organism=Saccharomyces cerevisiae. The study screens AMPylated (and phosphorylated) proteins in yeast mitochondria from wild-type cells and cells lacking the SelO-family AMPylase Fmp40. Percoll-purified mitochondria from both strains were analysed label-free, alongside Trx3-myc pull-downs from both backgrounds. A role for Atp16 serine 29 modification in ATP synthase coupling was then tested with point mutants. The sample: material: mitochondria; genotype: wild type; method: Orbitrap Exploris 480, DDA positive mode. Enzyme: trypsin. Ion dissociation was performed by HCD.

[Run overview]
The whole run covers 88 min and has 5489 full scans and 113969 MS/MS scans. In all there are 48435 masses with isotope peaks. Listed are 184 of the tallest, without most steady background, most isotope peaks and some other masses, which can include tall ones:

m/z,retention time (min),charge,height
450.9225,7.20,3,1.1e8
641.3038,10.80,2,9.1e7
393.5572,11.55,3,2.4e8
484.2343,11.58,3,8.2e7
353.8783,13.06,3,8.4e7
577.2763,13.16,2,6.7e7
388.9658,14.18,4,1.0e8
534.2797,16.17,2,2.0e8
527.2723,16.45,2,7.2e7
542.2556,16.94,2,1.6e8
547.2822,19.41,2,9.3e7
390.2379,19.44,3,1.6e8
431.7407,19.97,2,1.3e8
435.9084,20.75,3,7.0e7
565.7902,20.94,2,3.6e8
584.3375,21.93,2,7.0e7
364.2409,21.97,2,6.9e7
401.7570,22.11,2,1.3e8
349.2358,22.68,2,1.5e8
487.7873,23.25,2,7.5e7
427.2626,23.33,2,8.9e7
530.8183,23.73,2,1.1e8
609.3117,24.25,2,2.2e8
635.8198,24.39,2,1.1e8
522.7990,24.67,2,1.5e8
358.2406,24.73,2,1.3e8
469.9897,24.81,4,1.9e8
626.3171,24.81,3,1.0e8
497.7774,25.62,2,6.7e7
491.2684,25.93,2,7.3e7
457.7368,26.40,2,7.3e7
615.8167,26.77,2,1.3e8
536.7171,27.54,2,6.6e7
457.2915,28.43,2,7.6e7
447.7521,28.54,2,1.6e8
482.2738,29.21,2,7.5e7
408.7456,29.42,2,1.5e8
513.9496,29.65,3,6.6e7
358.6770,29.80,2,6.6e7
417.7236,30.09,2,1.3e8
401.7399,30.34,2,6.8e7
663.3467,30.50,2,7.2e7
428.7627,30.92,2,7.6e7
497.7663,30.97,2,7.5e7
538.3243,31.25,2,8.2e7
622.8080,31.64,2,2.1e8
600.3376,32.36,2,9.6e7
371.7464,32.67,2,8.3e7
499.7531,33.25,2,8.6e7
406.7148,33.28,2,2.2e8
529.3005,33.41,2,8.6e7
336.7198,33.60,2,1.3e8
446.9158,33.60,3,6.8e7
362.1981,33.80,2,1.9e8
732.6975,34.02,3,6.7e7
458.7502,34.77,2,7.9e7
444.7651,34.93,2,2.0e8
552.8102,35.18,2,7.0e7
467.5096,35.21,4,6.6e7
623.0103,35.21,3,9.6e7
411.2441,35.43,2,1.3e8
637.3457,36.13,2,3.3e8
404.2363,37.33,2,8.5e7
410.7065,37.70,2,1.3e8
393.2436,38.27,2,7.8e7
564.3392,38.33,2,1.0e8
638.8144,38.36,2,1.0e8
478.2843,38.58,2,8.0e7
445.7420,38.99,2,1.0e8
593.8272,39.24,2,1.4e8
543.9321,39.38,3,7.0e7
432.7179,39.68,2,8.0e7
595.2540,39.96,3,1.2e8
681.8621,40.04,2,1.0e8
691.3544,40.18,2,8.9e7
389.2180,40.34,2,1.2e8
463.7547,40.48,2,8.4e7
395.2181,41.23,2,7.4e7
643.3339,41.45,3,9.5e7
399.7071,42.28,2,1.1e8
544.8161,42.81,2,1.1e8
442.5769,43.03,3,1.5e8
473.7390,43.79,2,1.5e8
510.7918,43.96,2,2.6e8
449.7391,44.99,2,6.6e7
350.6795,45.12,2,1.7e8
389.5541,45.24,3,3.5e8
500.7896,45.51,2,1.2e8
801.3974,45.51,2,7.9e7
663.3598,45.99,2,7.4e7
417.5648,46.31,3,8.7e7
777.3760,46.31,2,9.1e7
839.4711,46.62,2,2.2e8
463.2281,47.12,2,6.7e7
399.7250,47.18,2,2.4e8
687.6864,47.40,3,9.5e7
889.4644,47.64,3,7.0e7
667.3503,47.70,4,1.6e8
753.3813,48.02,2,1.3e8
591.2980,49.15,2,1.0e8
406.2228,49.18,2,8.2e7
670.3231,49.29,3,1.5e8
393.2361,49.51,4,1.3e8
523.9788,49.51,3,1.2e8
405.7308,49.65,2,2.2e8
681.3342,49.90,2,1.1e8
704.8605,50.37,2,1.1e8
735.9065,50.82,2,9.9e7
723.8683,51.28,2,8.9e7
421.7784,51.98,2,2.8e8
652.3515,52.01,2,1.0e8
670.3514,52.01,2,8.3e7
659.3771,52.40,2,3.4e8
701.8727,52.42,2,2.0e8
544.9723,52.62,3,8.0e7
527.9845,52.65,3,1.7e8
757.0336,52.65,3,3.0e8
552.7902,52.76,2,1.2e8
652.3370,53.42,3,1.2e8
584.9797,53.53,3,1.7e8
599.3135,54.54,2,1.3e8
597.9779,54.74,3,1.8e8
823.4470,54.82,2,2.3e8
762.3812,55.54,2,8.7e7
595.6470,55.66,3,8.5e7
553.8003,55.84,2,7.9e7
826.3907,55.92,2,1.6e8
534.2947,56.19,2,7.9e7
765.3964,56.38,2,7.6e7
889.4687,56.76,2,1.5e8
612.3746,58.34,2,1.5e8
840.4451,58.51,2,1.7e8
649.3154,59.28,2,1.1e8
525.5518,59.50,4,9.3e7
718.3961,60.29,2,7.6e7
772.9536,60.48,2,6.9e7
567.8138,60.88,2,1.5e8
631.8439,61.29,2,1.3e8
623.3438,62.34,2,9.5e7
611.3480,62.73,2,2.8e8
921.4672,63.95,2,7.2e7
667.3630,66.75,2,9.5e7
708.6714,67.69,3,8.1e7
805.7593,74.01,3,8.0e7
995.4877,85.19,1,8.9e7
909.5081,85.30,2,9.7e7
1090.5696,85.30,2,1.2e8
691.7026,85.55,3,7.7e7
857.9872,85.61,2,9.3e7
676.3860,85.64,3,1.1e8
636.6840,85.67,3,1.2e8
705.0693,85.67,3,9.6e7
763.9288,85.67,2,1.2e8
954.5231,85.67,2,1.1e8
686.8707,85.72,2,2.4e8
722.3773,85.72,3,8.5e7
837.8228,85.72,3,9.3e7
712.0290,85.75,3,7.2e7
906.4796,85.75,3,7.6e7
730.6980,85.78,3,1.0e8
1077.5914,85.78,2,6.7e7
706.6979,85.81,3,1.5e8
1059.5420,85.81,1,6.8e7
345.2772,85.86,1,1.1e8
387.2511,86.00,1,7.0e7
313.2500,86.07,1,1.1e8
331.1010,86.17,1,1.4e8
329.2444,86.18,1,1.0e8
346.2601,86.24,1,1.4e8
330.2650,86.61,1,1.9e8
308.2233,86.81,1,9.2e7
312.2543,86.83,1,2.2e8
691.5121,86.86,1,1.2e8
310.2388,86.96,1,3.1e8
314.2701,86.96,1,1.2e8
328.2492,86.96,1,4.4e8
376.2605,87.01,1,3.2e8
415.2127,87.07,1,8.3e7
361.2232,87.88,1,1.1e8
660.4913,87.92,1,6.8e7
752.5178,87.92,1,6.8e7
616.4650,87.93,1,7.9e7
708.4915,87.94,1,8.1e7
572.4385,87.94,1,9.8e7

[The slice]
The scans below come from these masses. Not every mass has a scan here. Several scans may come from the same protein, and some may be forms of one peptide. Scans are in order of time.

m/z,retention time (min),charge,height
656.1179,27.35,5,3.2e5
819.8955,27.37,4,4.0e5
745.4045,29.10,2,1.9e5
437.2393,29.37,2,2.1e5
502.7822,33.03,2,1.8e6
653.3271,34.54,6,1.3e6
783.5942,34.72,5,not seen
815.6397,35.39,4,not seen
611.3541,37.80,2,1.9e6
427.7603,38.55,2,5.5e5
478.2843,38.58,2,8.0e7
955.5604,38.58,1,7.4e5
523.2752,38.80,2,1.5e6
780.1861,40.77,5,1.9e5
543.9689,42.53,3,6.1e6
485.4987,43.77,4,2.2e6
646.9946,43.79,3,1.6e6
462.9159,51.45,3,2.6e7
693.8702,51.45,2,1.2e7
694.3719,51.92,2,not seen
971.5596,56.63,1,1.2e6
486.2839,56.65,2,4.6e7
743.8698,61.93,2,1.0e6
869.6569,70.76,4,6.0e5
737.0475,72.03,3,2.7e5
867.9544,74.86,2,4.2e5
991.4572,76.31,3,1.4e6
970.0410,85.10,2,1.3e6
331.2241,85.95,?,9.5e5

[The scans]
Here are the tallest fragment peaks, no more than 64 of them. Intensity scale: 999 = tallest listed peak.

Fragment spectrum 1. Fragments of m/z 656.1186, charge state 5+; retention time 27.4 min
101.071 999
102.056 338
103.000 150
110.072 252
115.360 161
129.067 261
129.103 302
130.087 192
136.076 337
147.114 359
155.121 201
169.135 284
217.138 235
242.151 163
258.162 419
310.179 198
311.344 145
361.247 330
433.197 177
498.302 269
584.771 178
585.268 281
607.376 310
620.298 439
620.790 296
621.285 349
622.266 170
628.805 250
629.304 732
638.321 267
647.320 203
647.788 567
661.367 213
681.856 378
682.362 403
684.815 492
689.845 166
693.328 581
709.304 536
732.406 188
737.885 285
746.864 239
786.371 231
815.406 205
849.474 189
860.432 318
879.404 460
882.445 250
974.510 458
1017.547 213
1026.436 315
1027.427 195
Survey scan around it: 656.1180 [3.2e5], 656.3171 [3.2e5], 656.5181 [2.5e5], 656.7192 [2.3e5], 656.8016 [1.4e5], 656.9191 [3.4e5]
Annotation: {"147.114": "y1", "361.247": "y3", "498.302": "y4", "661.367": "y5", "732.406": "y6", "974.510": "y8", "681.856": "y12²⁺", "882.445": "y16²⁺", "242.151": "b2", "629.304": "b11²⁺", "693.328": "b12²⁺", "129.103": "y1-H2O", "130.087": "y1-NH3", "584.771": "b10-H2O²⁺", "585.268": "b10-NH3²⁺", "620.298": "b11-H2O²⁺", "620.790": "b11-NH3²⁺", "684.815": "b12-NH3²⁺", "101.071": "a1", "102.056": "immonium E", "110.072": "immonium H", "136.076": "immonium Y", "621.285": "b11-NH3²⁺+i", "682.362": "y12²⁺+i"}
Peptide call: QLQAQHHPDMAQQGSEQSSTLNQAYHTLK (strong)

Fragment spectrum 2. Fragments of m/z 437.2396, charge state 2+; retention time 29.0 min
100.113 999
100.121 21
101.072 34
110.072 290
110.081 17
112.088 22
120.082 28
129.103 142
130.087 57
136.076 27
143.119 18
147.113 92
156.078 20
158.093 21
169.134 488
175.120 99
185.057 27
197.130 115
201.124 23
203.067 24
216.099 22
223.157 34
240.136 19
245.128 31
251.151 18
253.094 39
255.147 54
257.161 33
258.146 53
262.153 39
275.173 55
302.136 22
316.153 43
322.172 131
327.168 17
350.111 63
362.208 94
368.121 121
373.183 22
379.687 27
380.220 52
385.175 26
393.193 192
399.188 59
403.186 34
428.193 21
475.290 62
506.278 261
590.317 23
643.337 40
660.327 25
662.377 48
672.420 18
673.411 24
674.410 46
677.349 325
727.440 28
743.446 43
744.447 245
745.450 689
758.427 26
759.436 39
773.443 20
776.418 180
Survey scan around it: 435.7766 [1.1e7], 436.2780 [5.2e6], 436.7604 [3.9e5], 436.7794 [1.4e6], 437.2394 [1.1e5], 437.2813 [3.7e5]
Annotation: {"147.113": "y1", "275.173": "y2", "362.208": "y3", "475.290": "y4", "590.317": "y5", "677.349": "y6", "776.418": "y7", "197.130": "b2", "399.188": "b4", "129.103": "y1-H2O", "130.087": "y1-NH3", "257.161": "y2-H2O", "258.146": "y2-NH3", "660.327": "y6-NH3", "169.134": "a2", "302.136": "internal-VSD", "316.153": "internal-SDL", "403.186": "internal-SDLS", "101.072": "immonium Q"}
Peptide call: PVSDLSQK (very strong)

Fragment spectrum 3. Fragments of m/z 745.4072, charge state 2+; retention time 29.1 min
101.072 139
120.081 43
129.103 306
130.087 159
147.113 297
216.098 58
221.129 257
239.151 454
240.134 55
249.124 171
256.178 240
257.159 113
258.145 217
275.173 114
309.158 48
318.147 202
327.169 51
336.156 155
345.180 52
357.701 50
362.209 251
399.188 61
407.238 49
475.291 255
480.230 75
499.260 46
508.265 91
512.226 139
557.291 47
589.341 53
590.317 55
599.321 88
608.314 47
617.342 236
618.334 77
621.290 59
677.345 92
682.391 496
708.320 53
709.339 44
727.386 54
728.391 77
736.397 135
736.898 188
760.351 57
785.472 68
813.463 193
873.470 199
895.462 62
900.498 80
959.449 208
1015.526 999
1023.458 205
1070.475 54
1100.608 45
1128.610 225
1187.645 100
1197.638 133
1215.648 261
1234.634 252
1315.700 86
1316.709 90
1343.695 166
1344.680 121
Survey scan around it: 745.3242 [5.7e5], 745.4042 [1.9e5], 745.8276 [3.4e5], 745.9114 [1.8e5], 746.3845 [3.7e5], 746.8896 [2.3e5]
Compared with scan 2, this peptide measures about 616.34 Da heavier. Recurring here: that scan's y1, y2, y3, y4, y5 and y6. Moved by the same mass: scan 2's b2 to 813.463 (b7 here), b4 to 1015.526 (b9 here).
Annotation: {"147.113": "y1", "275.173": "y2", "362.209": "y3", "475.291": "y4", "590.317": "y5", "677.345": "y6", "873.470": "y8", "1234.634": "y11", "256.178": "b2", "617.342": "b5", "357.701": "b6²⁺", "813.463": "b7", "407.238": "b7²⁺", "900.498": "b8", "1015.526": "b9", "508.265": "b9²⁺", "1128.610": "b10", "1215.648": "b11", "1343.695": "b12", "129.103": "y1-H2O", "130.087": "y1-NH3", "258.145": "y2-NH3", "345.180": "y3-NH3", "239.151": "b2-NH3", "1197.638": "b11-H2O", "785.472": "a7", "1100.608": "a10", "1187.645": "a11", "1315.700": "a12", "736.397": "precursor-H2O²⁺", "736.898": "precursor-NH3²⁺", "216.098": "internal-SQ", "399.188": "internal-PVSD", "101.072": "immonium Q", "1316.709": "a12+i"}
Peptide call: VRPYTPVSDLSQK (very strong)

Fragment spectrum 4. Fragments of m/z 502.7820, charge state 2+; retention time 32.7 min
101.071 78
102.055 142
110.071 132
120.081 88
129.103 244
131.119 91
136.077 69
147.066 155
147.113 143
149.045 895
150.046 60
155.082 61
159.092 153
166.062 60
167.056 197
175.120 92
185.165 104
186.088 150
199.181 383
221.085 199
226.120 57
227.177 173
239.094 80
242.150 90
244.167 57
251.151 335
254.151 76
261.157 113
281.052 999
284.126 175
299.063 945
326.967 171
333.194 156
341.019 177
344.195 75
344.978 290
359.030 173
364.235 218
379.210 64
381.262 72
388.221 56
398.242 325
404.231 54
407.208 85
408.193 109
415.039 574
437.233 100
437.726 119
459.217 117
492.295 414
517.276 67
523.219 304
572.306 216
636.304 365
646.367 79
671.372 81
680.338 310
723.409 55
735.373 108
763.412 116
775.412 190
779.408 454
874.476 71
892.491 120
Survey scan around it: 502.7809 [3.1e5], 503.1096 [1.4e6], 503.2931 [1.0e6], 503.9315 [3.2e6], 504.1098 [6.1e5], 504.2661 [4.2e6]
Annotation: {"147.113": "y1", "244.167": "y2", "398.242": "y4", "763.412": "y7", "242.150": "b2", "129.103": "y1-H2O", "437.233": "y8-H2O²⁺", "437.726": "y8-NH3²⁺", "101.071": "immonium Q", "102.055": "immonium E", "110.071": "immonium H"}
Peptide call: IQEHVPGPK (very weak); KPVDNYLR (very weak)

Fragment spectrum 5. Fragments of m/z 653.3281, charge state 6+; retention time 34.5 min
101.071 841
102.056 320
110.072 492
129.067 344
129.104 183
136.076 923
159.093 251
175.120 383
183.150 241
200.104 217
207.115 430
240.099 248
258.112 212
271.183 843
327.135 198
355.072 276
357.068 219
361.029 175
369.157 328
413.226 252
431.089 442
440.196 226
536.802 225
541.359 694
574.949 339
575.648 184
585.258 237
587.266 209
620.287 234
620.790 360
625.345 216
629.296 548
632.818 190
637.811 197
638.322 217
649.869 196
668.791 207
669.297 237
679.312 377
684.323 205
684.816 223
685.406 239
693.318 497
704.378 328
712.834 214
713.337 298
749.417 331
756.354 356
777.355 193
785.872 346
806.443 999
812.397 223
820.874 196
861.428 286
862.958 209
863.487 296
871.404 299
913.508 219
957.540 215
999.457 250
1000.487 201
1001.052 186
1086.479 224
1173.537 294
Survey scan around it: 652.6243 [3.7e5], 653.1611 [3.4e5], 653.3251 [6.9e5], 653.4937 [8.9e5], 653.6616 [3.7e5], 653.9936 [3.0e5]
Annotation: {"175.120": "y1", "541.359": "y4", "271.183": "y4²⁺", "649.869": "y10²⁺", "749.417": "y12²⁺", "806.443": "y13²⁺", "913.508": "y15²⁺", "629.296": "b11²⁺", "693.318": "b12²⁺", "785.872": "b14²⁺", "585.258": "b10-NH3²⁺", "620.287": "b11-H2O²⁺", "620.790": "b11-NH3²⁺", "684.323": "b12-H2O²⁺", "684.816": "b12-NH3²⁺", "777.355": "b14-NH3²⁺", "820.874": "b15-NH3²⁺", "1086.479": "b20-H2O²⁺", "101.071": "a1", "200.104": "internal-QA", "240.099": "internal-EQ-H2O", "258.112": "internal-EQ", "102.056": "immonium E", "110.072": "immonium H", "136.076": "immonium Y"}
Peptide call: QLQAQHHPDMAQQGSEQSSTLNQAYHTLKDPLRR isolated at M+1 (strong)

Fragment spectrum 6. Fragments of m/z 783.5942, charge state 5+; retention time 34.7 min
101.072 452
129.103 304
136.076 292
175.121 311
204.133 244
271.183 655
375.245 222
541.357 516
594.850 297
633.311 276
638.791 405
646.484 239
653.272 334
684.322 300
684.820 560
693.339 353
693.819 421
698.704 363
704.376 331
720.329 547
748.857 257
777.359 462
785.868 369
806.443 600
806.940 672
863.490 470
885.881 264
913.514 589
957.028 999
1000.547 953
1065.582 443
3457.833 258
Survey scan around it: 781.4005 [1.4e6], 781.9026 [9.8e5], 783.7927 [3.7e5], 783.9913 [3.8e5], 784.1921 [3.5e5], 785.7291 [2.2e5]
Annotation: {"175.121": "y1", "541.357": "y4", "271.183": "y4²⁺", "806.443": "y13²⁺", "913.514": "y15²⁺", "957.028": "y16²⁺", "1000.547": "y17²⁺", "693.339": "b12²⁺", "785.868": "b14²⁺", "684.322": "b12-H2O²⁺", "684.820": "b12-NH3²⁺", "748.857": "b13-NH3²⁺", "777.359": "b14-NH3²⁺", "101.072": "a1", "136.076": "immonium Y", "806.940": "y13²⁺+i"}
Peptide call: QLQAQHHPDMAQQGSEQSSTLNQAYHTLKDPLRR (weak)

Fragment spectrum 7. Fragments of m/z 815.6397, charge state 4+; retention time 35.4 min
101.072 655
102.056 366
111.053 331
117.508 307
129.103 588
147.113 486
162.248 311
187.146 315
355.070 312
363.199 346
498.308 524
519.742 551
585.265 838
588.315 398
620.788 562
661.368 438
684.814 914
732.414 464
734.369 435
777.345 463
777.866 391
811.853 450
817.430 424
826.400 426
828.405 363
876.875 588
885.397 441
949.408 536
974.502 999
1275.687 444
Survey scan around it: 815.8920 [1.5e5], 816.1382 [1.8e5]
Compared with scan 1, this peptide measures about 17.03 Da lighter. The peaks in common include that scan's y1, y4, y5, y6 and y8. Shifted by that mass, divided by the ion's charge: scan 1's b11²⁺ to 620.788, b12²⁺ to 684.814.
Annotation: {"147.113": "y1", "498.308": "y4", "661.368": "y5", "732.414": "y6", "974.502": "y8", "363.199": "y9³⁺", "1275.687": "y11", "826.400": "b7", "519.742": "b9²⁺", "585.265": "b10²⁺", "620.788": "b11²⁺", "684.814": "b12²⁺", "777.345": "b14²⁺", "885.397": "b16²⁺", "949.408": "b17²⁺", "129.103": "y1-H2O", "811.853": "b15-H2O²⁺", "876.875": "b16-NH3²⁺", "101.072": "immonium Q", "102.056": "immonium E"}
Peptide call: [-17.0265]-QLQAQHHPDMAQQGSEQSSTLNQAYHTLK (very strong)

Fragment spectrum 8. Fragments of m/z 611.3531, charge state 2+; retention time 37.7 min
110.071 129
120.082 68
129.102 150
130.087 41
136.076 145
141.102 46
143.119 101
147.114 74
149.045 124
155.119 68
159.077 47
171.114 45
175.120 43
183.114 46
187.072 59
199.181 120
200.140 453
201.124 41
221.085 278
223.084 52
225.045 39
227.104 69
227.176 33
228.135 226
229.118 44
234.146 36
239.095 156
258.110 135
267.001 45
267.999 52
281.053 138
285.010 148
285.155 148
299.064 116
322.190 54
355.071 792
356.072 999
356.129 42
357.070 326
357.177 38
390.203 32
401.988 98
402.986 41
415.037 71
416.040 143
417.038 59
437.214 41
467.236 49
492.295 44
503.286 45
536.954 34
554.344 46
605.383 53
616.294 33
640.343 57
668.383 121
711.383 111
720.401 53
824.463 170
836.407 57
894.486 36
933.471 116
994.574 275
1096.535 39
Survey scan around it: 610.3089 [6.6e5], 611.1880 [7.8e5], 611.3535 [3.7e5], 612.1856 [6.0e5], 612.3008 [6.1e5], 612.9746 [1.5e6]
Annotation: {"147.114": "y1", "390.203": "y4", "503.286": "y5", "640.343": "y6", "711.383": "y7", "824.463": "y8", "994.574": "y10", "228.135": "b2", "285.155": "b3", "129.102": "y1-H2O", "130.087": "y1-NH3", "200.140": "a2", "322.190": "internal-IAH", "357.177": "internal-IDAG", "437.214": "internal-AHID", "110.071": "immonium H"}
Peptide call: NIGIIAHIDAGK (very strong)

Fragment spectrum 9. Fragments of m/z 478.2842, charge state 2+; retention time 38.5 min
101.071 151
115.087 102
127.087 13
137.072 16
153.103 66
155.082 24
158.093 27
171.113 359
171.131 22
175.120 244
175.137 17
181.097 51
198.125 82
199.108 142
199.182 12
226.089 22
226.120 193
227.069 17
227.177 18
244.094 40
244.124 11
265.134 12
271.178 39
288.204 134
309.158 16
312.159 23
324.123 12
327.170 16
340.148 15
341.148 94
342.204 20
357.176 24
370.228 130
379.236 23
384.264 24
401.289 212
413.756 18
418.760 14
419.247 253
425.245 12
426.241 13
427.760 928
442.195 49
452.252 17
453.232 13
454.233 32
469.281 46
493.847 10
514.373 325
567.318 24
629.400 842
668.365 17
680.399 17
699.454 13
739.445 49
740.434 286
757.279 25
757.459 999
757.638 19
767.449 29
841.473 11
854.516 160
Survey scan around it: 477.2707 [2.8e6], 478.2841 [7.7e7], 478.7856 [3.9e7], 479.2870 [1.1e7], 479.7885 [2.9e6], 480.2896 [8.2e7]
Annotation: {"175.120": "y1", "288.204": "y2", "401.289": "y3", "514.373": "y4", "629.400": "y5", "757.459": "y6", "379.236": "y6²⁺", "854.516": "y7", "427.760": "y7²⁺", "199.108": "b2", "327.170": "b3", "442.195": "b4", "668.365": "b6", "158.093": "y1-NH3", "271.178": "y2-NH3", "384.264": "y3-NH3", "739.445": "y6-H2O", "740.434": "y6-NH3", "370.228": "y6-H2O²⁺", "419.247": "y7-NH3²⁺", "181.097": "b2-H2O", "309.158": "b3-H2O", "171.113": "a2", "469.281": "precursor-H2O²⁺", "198.125": "internal-PQ-CO", "199.182": "internal-IL-CO", "226.120": "internal-PQ", "227.177": "internal-IL", "244.094": "internal-QD", "341.148": "internal-PQD", "342.204": "internal-DIL", "357.176": "internal-QDI", "454.233": "internal-PQDI", "567.318": "internal-PQDIL", "680.399": "internal-PQDILL", "101.071": "immonium Q"}
Peptide call: TPQDILLR (very strong)

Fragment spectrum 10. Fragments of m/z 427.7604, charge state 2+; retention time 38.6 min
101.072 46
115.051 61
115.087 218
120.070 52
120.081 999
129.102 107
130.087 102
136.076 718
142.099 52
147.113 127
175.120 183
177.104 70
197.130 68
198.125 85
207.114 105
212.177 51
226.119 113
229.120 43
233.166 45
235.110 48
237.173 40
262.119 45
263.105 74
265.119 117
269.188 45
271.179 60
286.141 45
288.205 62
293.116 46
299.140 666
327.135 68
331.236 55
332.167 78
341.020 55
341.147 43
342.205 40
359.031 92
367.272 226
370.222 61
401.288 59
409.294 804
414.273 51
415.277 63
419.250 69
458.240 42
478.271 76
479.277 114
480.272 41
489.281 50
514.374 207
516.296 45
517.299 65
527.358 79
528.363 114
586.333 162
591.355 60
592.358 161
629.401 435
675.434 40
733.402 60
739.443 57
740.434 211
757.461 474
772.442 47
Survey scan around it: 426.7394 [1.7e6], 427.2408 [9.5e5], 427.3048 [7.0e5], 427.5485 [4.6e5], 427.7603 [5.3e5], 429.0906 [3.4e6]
Relative to scan 9, the neutral mass is about 101.05 Da lighter. The two peak together, so the shorter may have broken off the longer in the ion source. The peaks in common include that scan's y1, y2, y3, y4, y5 and y6. Moved by the same mass: that scan's b3 to 226.119 (b2 here), b4 to 341.147 (b3 here).
Annotation: {"175.120": "y1", "288.205": "y2", "401.288": "y3", "514.374": "y4", "629.401": "y5", "757.461": "y6", "226.119": "b2", "341.147": "b3", "271.179": "y2-NH3", "739.443": "y6-H2O", "740.434": "y6-NH3", "198.125": "a2", "419.250": "precursor-NH3²⁺", "342.205": "internal-DIL", "101.072": "immonium Q"}
Peptide call: PQDILLR (very strong)

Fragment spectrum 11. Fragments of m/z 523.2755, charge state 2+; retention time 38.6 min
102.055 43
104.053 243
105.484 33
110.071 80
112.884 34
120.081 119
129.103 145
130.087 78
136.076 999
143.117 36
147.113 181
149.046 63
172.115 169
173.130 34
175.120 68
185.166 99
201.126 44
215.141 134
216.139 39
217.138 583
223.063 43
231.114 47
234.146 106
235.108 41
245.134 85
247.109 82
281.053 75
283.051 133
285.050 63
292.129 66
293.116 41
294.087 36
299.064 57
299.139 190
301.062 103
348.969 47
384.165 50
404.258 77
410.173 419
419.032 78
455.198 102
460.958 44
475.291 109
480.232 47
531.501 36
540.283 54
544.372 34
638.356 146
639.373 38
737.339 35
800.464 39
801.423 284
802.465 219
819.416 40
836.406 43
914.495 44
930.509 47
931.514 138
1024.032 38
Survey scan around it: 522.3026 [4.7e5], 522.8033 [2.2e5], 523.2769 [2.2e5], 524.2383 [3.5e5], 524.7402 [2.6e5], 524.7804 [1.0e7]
Annotation: {"147.113": "y1", "234.146": "y2", "404.258": "y4", "475.291": "y5", "638.356": "y6", "801.423": "y7", "914.495": "y8", "245.134": "b2", "129.103": "y1-H2O", "130.087": "y1-NH3", "216.139": "y2-H2O", "217.138": "a2", "173.130": "internal-IS-CO", "201.126": "internal-IS", "235.108": "internal-YA", "292.129": "internal-YAG", "455.198": "internal-YYAG", "104.053": "immonium M", "136.076": "immonium Y"}
Peptide call: MLYYAGISK (very strong)

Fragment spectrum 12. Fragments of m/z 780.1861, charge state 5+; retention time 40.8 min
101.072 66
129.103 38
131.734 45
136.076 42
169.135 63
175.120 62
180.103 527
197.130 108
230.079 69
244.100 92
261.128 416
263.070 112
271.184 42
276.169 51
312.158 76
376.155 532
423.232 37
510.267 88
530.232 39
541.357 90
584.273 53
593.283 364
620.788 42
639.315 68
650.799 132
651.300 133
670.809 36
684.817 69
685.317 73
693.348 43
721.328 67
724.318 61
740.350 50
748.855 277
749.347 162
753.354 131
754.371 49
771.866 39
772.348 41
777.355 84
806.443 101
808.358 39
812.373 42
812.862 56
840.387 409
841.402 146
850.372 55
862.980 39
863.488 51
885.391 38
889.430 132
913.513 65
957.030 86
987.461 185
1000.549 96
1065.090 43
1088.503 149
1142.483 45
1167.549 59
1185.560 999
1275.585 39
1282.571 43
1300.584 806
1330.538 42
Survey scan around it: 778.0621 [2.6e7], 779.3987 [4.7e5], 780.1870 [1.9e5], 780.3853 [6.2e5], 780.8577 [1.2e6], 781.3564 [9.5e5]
Relative to scan 7, the neutral mass is about 637.36 Da heavier. Recurring here: that scan's b11²⁺, b12²⁺, b14²⁺ and b16²⁺.
Annotation: {"175.120": "y1", "541.357": "y4", "271.184": "y4²⁺", "806.443": "y13²⁺", "862.980": "y14²⁺", "913.513": "y15²⁺", "957.030": "y16²⁺", "1000.549": "y17²⁺", "620.788": "b11²⁺", "684.817": "b12²⁺", "748.855": "b13²⁺", "777.355": "b14²⁺", "885.391": "b16²⁺", "197.130": "a2", "101.072": "immonium Q", "136.076": "immonium Y", "685.317": "b12²⁺+i", "863.488": "y14²⁺+i"}
Peptide call: [-17.0265]-QLQAQHHPDMAQQGSEQSSTLNQAYHTLKDPLRR (strong)

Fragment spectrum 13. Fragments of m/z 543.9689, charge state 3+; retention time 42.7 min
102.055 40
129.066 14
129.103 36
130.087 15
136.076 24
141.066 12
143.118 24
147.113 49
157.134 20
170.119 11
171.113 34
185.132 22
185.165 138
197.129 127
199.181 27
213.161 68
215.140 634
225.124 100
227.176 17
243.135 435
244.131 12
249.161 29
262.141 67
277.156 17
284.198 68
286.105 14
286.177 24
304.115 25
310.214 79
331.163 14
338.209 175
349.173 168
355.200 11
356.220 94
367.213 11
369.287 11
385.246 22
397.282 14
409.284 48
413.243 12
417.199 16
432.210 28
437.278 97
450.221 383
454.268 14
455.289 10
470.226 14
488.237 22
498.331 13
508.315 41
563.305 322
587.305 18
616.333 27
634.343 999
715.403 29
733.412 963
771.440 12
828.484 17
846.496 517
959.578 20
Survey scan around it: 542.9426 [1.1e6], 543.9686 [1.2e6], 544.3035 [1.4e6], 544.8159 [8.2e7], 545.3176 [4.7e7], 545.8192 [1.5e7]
Annotation: {"147.113": "y1", "771.440": "y7", "277.156": "b2", "129.103": "y1-H2O", "130.087": "y1-NH3", "563.305": "y11-H2O²⁺", "249.161": "a2", "136.076": "immonium Y"}
Peptide call: IYIPSDAVTTLHATK (very weak); IYIPSDAVTTIHATK (very weak)
Another precursor seems to contribute: ELIVAITSDK (2+), giving b2 243.135, y2 262.141, y3 349.173, b3 356.220, y4 450.221, b4 455.289, y6 634.343, y7 733.412, y8 846.496, y9 959.578

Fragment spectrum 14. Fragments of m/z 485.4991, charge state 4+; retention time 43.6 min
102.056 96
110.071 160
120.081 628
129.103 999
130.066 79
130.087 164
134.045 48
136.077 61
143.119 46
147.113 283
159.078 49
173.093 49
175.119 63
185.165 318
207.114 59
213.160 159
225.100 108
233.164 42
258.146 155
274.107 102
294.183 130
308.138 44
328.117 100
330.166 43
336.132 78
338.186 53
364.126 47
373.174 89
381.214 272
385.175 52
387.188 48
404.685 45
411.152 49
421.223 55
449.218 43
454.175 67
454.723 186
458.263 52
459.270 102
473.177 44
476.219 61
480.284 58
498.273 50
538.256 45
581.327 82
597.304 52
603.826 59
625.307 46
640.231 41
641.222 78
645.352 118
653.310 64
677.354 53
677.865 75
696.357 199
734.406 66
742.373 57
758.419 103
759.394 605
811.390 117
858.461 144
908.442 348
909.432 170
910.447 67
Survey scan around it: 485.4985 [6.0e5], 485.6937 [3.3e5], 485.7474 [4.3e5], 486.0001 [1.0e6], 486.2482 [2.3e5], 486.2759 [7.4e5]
Annotation: {"147.113": "y1", "294.183": "y2", "381.214": "y3", "480.284": "y4", "581.327": "y5", "696.357": "y6", "811.390": "y7", "908.442": "y8", "454.723": "y8²⁺", "603.826": "y11²⁺", "677.354": "y12²⁺", "473.177": "b4", "129.103": "y1-H2O", "130.087": "y1-NH3", "328.117": "internal-PN[+0.9840]D", "338.186": "internal-SHL", "110.071": "immonium H", "120.081": "immonium F"}
Peptide call: M[+15.9949]TSHLFGLKPN[+0.9840]DTVSFK (very strong)

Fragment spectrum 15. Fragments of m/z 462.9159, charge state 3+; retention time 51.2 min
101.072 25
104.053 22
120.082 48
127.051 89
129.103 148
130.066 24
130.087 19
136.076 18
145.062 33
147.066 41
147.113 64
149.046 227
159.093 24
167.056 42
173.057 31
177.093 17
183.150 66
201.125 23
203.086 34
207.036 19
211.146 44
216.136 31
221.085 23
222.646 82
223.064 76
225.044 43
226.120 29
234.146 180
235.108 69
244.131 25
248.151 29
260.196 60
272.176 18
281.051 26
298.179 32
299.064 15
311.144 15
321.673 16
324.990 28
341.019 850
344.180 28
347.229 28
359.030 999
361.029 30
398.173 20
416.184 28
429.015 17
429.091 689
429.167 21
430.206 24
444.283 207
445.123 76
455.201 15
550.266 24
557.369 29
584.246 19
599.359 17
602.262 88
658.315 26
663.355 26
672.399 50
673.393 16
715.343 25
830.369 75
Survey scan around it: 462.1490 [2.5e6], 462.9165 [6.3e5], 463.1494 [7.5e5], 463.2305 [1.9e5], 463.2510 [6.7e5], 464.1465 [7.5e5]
Annotation: {"147.113": "y1", "234.146": "y2", "347.229": "y3", "444.283": "y4", "222.646": "y4²⁺", "557.369": "y5", "672.399": "y6", "173.057": "b2", "416.184": "b4", "602.262": "b5", "715.343": "b6", "830.369": "b7", "129.103": "y1-H2O", "130.087": "y1-NH3", "216.136": "y2-H2O", "398.173": "b4-H2O", "584.246": "b5-H2O", "145.062": "a2", "159.093": "immonium W"}
Peptide call: GDDKWIDLPISK (very strong)

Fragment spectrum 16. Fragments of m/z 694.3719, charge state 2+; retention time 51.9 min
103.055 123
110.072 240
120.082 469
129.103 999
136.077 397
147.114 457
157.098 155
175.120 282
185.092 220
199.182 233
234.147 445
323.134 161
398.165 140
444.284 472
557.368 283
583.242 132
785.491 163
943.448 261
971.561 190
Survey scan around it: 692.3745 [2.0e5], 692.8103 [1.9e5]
Annotation: {"147.114": "y1", "234.147": "y2", "444.284": "y4", "557.368": "y5", "785.491": "y7", "971.561": "y8", "943.448": "b8", "129.103": "y1-H2O", "398.165": "b4-H2O"}
Peptide call: GDDKWIDLPISK isolated at M+1 (very strong)

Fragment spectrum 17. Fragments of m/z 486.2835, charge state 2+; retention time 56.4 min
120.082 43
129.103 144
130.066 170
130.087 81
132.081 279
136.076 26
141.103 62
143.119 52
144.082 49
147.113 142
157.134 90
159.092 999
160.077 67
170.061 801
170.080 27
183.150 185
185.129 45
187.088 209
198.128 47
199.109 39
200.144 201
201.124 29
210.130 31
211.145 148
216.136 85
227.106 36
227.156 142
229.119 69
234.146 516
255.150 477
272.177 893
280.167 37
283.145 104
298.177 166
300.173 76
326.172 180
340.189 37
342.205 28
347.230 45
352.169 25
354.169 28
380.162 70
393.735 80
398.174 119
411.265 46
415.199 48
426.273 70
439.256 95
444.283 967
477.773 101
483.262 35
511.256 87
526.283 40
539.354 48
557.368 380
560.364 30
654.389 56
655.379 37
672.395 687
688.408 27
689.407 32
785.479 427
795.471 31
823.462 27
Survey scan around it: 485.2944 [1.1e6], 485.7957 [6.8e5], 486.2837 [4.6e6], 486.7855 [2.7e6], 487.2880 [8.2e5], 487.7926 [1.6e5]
Relative to scan 15, the neutral mass is about 415.17 Da lighter. The peaks in common include that scan's y1, y2, y3, y4, y5 and y6. Shifted by that mass: that scan's b6 to 300.173 (b2 here), b7 to 415.199 (b3 here).
Annotation: {"147.113": "y1", "234.146": "y2", "347.230": "y3", "444.283": "y4", "557.368": "y5", "672.395": "y6", "785.479": "y7", "300.173": "b2", "415.199": "b3", "129.103": "y1-H2O", "130.087": "y1-NH3", "216.136": "y2-H2O", "426.273": "y4-H2O", "539.354": "y5-H2O", "654.389": "y6-H2O", "272.177": "a2", "477.773": "precursor-NH3²⁺", "183.150": "internal-LP-CO", "201.124": "internal-IS", "211.145": "internal-LP", "229.119": "internal-ID", "280.167": "internal-PIS-H2O", "298.177": "internal-PIS", "326.172": "internal-DLP", "342.205": "internal-IDL", "411.265": "internal-LPIS", "439.256": "internal-IDLP", "159.092": "immonium W"}
Peptide call: WIDLPISK (very strong)

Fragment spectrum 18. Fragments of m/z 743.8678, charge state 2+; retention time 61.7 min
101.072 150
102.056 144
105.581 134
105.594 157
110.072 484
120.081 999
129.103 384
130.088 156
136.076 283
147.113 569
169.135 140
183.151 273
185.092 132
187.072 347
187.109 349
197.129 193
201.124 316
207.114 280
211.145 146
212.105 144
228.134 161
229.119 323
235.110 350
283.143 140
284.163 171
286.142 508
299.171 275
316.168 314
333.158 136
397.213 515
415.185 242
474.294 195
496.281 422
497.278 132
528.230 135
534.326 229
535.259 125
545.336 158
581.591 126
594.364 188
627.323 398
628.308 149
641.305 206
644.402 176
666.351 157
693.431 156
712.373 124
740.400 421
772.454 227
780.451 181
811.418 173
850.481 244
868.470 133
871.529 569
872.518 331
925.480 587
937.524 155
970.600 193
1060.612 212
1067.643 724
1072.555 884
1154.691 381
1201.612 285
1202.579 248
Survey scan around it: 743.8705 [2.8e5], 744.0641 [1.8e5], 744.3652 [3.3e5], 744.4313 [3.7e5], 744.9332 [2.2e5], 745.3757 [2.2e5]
Annotation: {"147.113": "y1", "397.213": "y3", "496.281": "y4", "627.323": "y5", "740.400": "y6", "868.470": "y7", "925.480": "y8", "1072.555": "y9", "1201.612": "y10", "187.072": "b2", "286.142": "b3", "415.185": "b4", "129.103": "y1-H2O", "130.088": "y1-NH3", "333.158": "internal-FGQ", "101.072": "immonium Q", "102.056": "immonium E", "120.081": "immonium F", "136.076": "immonium Y"}
Peptide call: ADVEFGQLMVSYK (very strong)

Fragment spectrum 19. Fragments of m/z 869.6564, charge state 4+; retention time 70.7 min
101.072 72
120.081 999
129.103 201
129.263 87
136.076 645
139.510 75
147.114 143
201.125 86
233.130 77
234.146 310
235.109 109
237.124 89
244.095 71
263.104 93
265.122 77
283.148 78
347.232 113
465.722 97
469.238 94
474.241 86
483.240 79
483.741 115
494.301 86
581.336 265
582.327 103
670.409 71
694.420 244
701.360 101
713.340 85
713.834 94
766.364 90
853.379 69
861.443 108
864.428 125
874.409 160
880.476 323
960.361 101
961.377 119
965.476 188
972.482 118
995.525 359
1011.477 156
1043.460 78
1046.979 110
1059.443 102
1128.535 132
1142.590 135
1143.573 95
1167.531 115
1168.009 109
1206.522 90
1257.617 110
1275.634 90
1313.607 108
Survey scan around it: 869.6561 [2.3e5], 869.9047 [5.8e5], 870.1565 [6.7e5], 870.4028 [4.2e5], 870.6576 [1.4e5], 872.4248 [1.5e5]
Annotation: {"147.114": "y1", "234.146": "y2", "347.232": "y3", "494.301": "y4", "581.336": "y5", "694.420": "y6", "880.476": "y8", "995.525": "y9", "1142.590": "y10", "1257.617": "y11", "864.428": "b7", "965.476": "b8", "483.240": "b8²⁺", "1128.535": "b9", "1275.634": "b10", "1167.531": "b19²⁺", "129.103": "y1-H2O", "474.241": "b8-H2O²⁺", "233.130": "a2", "201.125": "internal-VT", "235.109": "internal-SF", "237.124": "internal-TY-CO", "244.095": "internal-QD", "263.104": "internal-DF", "265.122": "internal-TY", "101.072": "immonium Q", "120.081": "immonium F", "136.076": "immonium Y"}
Peptide call: YPDKFNVTYFVDDKQDDQDFDGEISFISK (strong)

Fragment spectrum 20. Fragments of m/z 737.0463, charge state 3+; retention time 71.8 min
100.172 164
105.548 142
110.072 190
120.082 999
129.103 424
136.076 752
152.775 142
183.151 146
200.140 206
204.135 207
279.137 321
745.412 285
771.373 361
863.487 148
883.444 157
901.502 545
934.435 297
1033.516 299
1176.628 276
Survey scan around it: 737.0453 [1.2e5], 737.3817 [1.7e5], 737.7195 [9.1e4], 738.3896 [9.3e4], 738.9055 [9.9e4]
Annotation: {"204.135": "y2", "745.412": "y7", "901.502": "y9", "1176.628": "y11", "771.373": "b7", "934.435": "b8", "129.103": "y1-H2O", "120.082": "immonium F", "136.076": "immonium Y"}
Peptide call: KQPTSNDYVFQGVIDVVN[+0.9840]GK (strong)

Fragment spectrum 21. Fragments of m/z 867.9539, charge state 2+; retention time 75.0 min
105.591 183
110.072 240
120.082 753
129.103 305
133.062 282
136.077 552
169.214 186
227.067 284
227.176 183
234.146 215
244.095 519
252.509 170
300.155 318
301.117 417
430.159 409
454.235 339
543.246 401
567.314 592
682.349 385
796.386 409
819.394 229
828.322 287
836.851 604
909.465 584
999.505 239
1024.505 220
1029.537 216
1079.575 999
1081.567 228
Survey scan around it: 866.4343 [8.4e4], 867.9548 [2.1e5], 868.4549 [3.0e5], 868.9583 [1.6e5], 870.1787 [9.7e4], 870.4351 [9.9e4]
Annotation: {"234.146": "y2", "454.235": "y4", "567.314": "y5", "682.349": "y6", "796.386": "y7", "909.465": "y8", "1079.575": "y10", "244.095": "b2", "301.117": "b3", "430.159": "b4", "543.246": "b5", "129.103": "y1-H2O", "227.067": "b2-NH3", "227.176": "internal-LI", "300.155": "internal-GEL", "136.077": "immonium Y"}
Peptide call: DQGELIGILNN[+0.9840]LGYSK (strong); DQGELIGILN[+0.9840]NLGYSK (very weak)

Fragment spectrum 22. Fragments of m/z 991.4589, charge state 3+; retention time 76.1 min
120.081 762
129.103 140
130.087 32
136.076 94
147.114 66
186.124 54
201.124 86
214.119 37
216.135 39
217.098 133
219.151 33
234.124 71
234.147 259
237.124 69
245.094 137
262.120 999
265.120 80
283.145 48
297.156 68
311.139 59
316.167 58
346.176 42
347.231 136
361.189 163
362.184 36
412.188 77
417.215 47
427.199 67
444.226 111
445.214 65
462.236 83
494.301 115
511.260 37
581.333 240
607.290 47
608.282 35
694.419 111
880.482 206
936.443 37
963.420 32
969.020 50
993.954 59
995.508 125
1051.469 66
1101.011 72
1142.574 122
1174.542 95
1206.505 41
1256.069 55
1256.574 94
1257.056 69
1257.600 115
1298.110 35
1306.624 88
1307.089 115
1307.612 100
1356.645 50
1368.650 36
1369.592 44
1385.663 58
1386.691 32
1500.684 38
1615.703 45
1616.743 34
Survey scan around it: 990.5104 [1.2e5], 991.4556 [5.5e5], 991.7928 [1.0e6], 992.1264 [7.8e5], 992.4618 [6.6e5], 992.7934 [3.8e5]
Compared with scan 19, this peptide measures about 503.24 Da lighter. Shared peaks include that scan's y3, y4, y5, y6, y8, y9, y10 and y11. Shifted by that mass: scan 19's b7 to 361.189 (b3 here), b8 to 462.236 (b4 here).
Annotation: {"147.114": "y1", "234.147": "y2", "347.231": "y3", "494.301": "y4", "581.333": "y5", "694.419": "y6", "880.482": "y8", "995.508": "y9", "1142.574": "y10", "1257.600": "y11", "1385.663": "y12", "1500.684": "y13", "1615.703": "y14", "936.443": "y16²⁺", "993.954": "y17²⁺", "1051.469": "y18²⁺", "1101.011": "y19²⁺", "1174.542": "y20²⁺", "1256.069": "y21²⁺", "262.120": "b2", "361.189": "b3", "462.236": "b4", "129.103": "y1-H2O", "130.087": "y1-NH3", "216.135": "y2-H2O", "1368.650": "y12-NH3", "245.094": "b2-NH3", "444.226": "b4-H2O", "445.214": "b4-NH3", "607.290": "b5-H2O", "608.282": "b5-NH3", "234.124": "a2", "186.124": "internal-NV-CO", "201.124": "internal-VT", "214.119": "internal-NV", "237.124": "internal-TY-CO", "265.120": "internal-TY", "283.145": "internal-YF-CO", "311.139": "internal-YF", "412.188": "internal-TYF", "511.260": "internal-VTYF", "120.081": "immonium F", "136.076": "immonium Y", "1256.574": "y21²⁺+i"}
Peptide call: FNVTYFVDDKQDDQDFDGEISFISK (very strong)

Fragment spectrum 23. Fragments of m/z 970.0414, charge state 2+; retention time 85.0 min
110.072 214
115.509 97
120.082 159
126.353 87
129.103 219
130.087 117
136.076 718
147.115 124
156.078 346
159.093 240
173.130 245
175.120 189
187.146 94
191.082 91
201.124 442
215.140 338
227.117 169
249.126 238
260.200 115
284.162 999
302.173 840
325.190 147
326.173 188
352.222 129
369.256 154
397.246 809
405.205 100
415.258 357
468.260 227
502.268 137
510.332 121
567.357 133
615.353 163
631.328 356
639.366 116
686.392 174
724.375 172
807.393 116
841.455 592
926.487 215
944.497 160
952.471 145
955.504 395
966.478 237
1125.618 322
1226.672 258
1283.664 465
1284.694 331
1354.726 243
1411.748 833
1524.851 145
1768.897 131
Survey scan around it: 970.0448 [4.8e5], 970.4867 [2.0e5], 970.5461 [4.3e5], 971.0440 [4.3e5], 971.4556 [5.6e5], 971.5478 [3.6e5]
Annotation: {"156.078": "y1", "227.117": "y2", "468.260": "y4", "631.328": "y5", "841.455": "y7", "955.504": "y8", "1125.618": "y10", "1226.672": "y11", "1283.664": "y12", "1354.726": "y13", "1411.748": "y14", "1524.851": "y15", "201.124": "b2", "302.173": "b3", "415.258": "b4", "284.162": "b3-H2O", "397.246": "b4-H2O", "510.332": "b5-H2O", "567.357": "b6-H2O", "173.130": "a2", "187.146": "internal-IT-CO", "215.140": "internal-IT", "325.190": "internal-INP", "502.268": "internal-PLYQ", "615.353": "internal-PLYQL", "686.392": "internal-PLYQLA", "110.072": "immonium H", "136.076": "immonium Y"}
Peptide call: SITLLGAGTGINPLYQLAH (very strong)

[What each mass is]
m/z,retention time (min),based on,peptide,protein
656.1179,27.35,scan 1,QLQAQHHPDMAQQGSEQSSTLNQAYHTLK,JAC1
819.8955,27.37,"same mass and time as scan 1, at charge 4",QLQAQHHPDMAQQGSEQSSTLNQAYHTLK,JAC1
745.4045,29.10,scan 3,VRPYTPVSDLSQK,MCR1
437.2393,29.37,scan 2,PVSDLSQK,MCR1
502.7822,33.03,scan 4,IQEHVPGPK (only a guess),"MCR1, if the peptide is right"
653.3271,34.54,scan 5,QLQAQHHPDMAQQGSEQSSTLNQAYHTLKDPLRR isolated at M+1,JAC1
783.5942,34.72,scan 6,QLQAQHHPDMAQQGSEQSSTLNQAYHTLKDPLRR (uncertain),"JAC1, if the peptide is right"
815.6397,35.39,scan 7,[-17.0265]-QLQAQHHPDMAQQGSEQSSTLNQAYHTLK,JAC1
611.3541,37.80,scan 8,NIGIIAHIDAGK,MEF2
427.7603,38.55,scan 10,PQDILLR,MCR1
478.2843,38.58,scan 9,TPQDILLR,MCR1
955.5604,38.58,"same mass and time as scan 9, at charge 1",TPQDILLR,MCR1
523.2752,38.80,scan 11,MLYYAGISK,MEF2
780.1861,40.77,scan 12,[-17.0265]-QLQAQHHPDMAQQGSEQSSTLNQAYHTLKDPLRR,JAC1
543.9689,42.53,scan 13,IYIPSDAVTTLHATK (only a guess),"MEF2, if the peptide is right"
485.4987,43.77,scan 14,M[+15.9949]TSHLFGLKPN[+0.9840]DTVSFK,MCR1
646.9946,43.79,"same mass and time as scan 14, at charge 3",M[+15.9949]TSHLFGLKPN[+0.9840]DTVSFK,MCR1
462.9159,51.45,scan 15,GDDKWIDLPISK,MCR1
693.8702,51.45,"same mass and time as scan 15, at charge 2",GDDKWIDLPISK,MCR1
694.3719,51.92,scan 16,GDDKWIDLPISK isolated at M+1,MCR1
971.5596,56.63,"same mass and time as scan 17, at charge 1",WIDLPISK,MCR1
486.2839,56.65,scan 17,WIDLPISK,MCR1
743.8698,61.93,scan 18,ADVEFGQLMVSYK,MEF2
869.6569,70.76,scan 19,YPDKFNVTYFVDDKQDDQDFDGEISFISK,MCR1
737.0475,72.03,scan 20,KQPTSNDYVFQGVIDVVN[+0.9840]GK,MEF2
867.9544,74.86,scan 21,DQGELIGILNN[+0.9840]LGYSK (site uncertain),MCR1
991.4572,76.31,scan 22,FNVTYFVDDKQDDQDFDGEISFISK,MCR1
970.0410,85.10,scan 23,SITLLGAGTGINPLYQLAH,MCR1
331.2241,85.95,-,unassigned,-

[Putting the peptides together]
- Scans 1, 5, 7 and 12: 2 peptides of J-type co-chaperone JAC1, mitochondrial (JAC1, P53193). These scans cover residues 42-75 of its 184 residues. Scan 6 may belong here too.
- Scans 2, 3, 9, 10, 14, 15, 16, 17, 19, 21, 22 and 23: 11 peptides of NADH-cytochrome b5 reductase 2 (MCR1, P36060). These scans cover residues 49-60, 103-115, 130-146, 161-179, 199-206, 216-244 and 281-296 of its 302 residues. Scan 4 may belong here too.
- Scans 8, 11, 18 and 20: 4 peptides of Ribosome-releasing factor 2, mitochondrial (MEF2, P39677). These scans cover residues 43-54, 61-69, 203-222 and 537-549 of its 819 residues. Scan 13 may belong here too.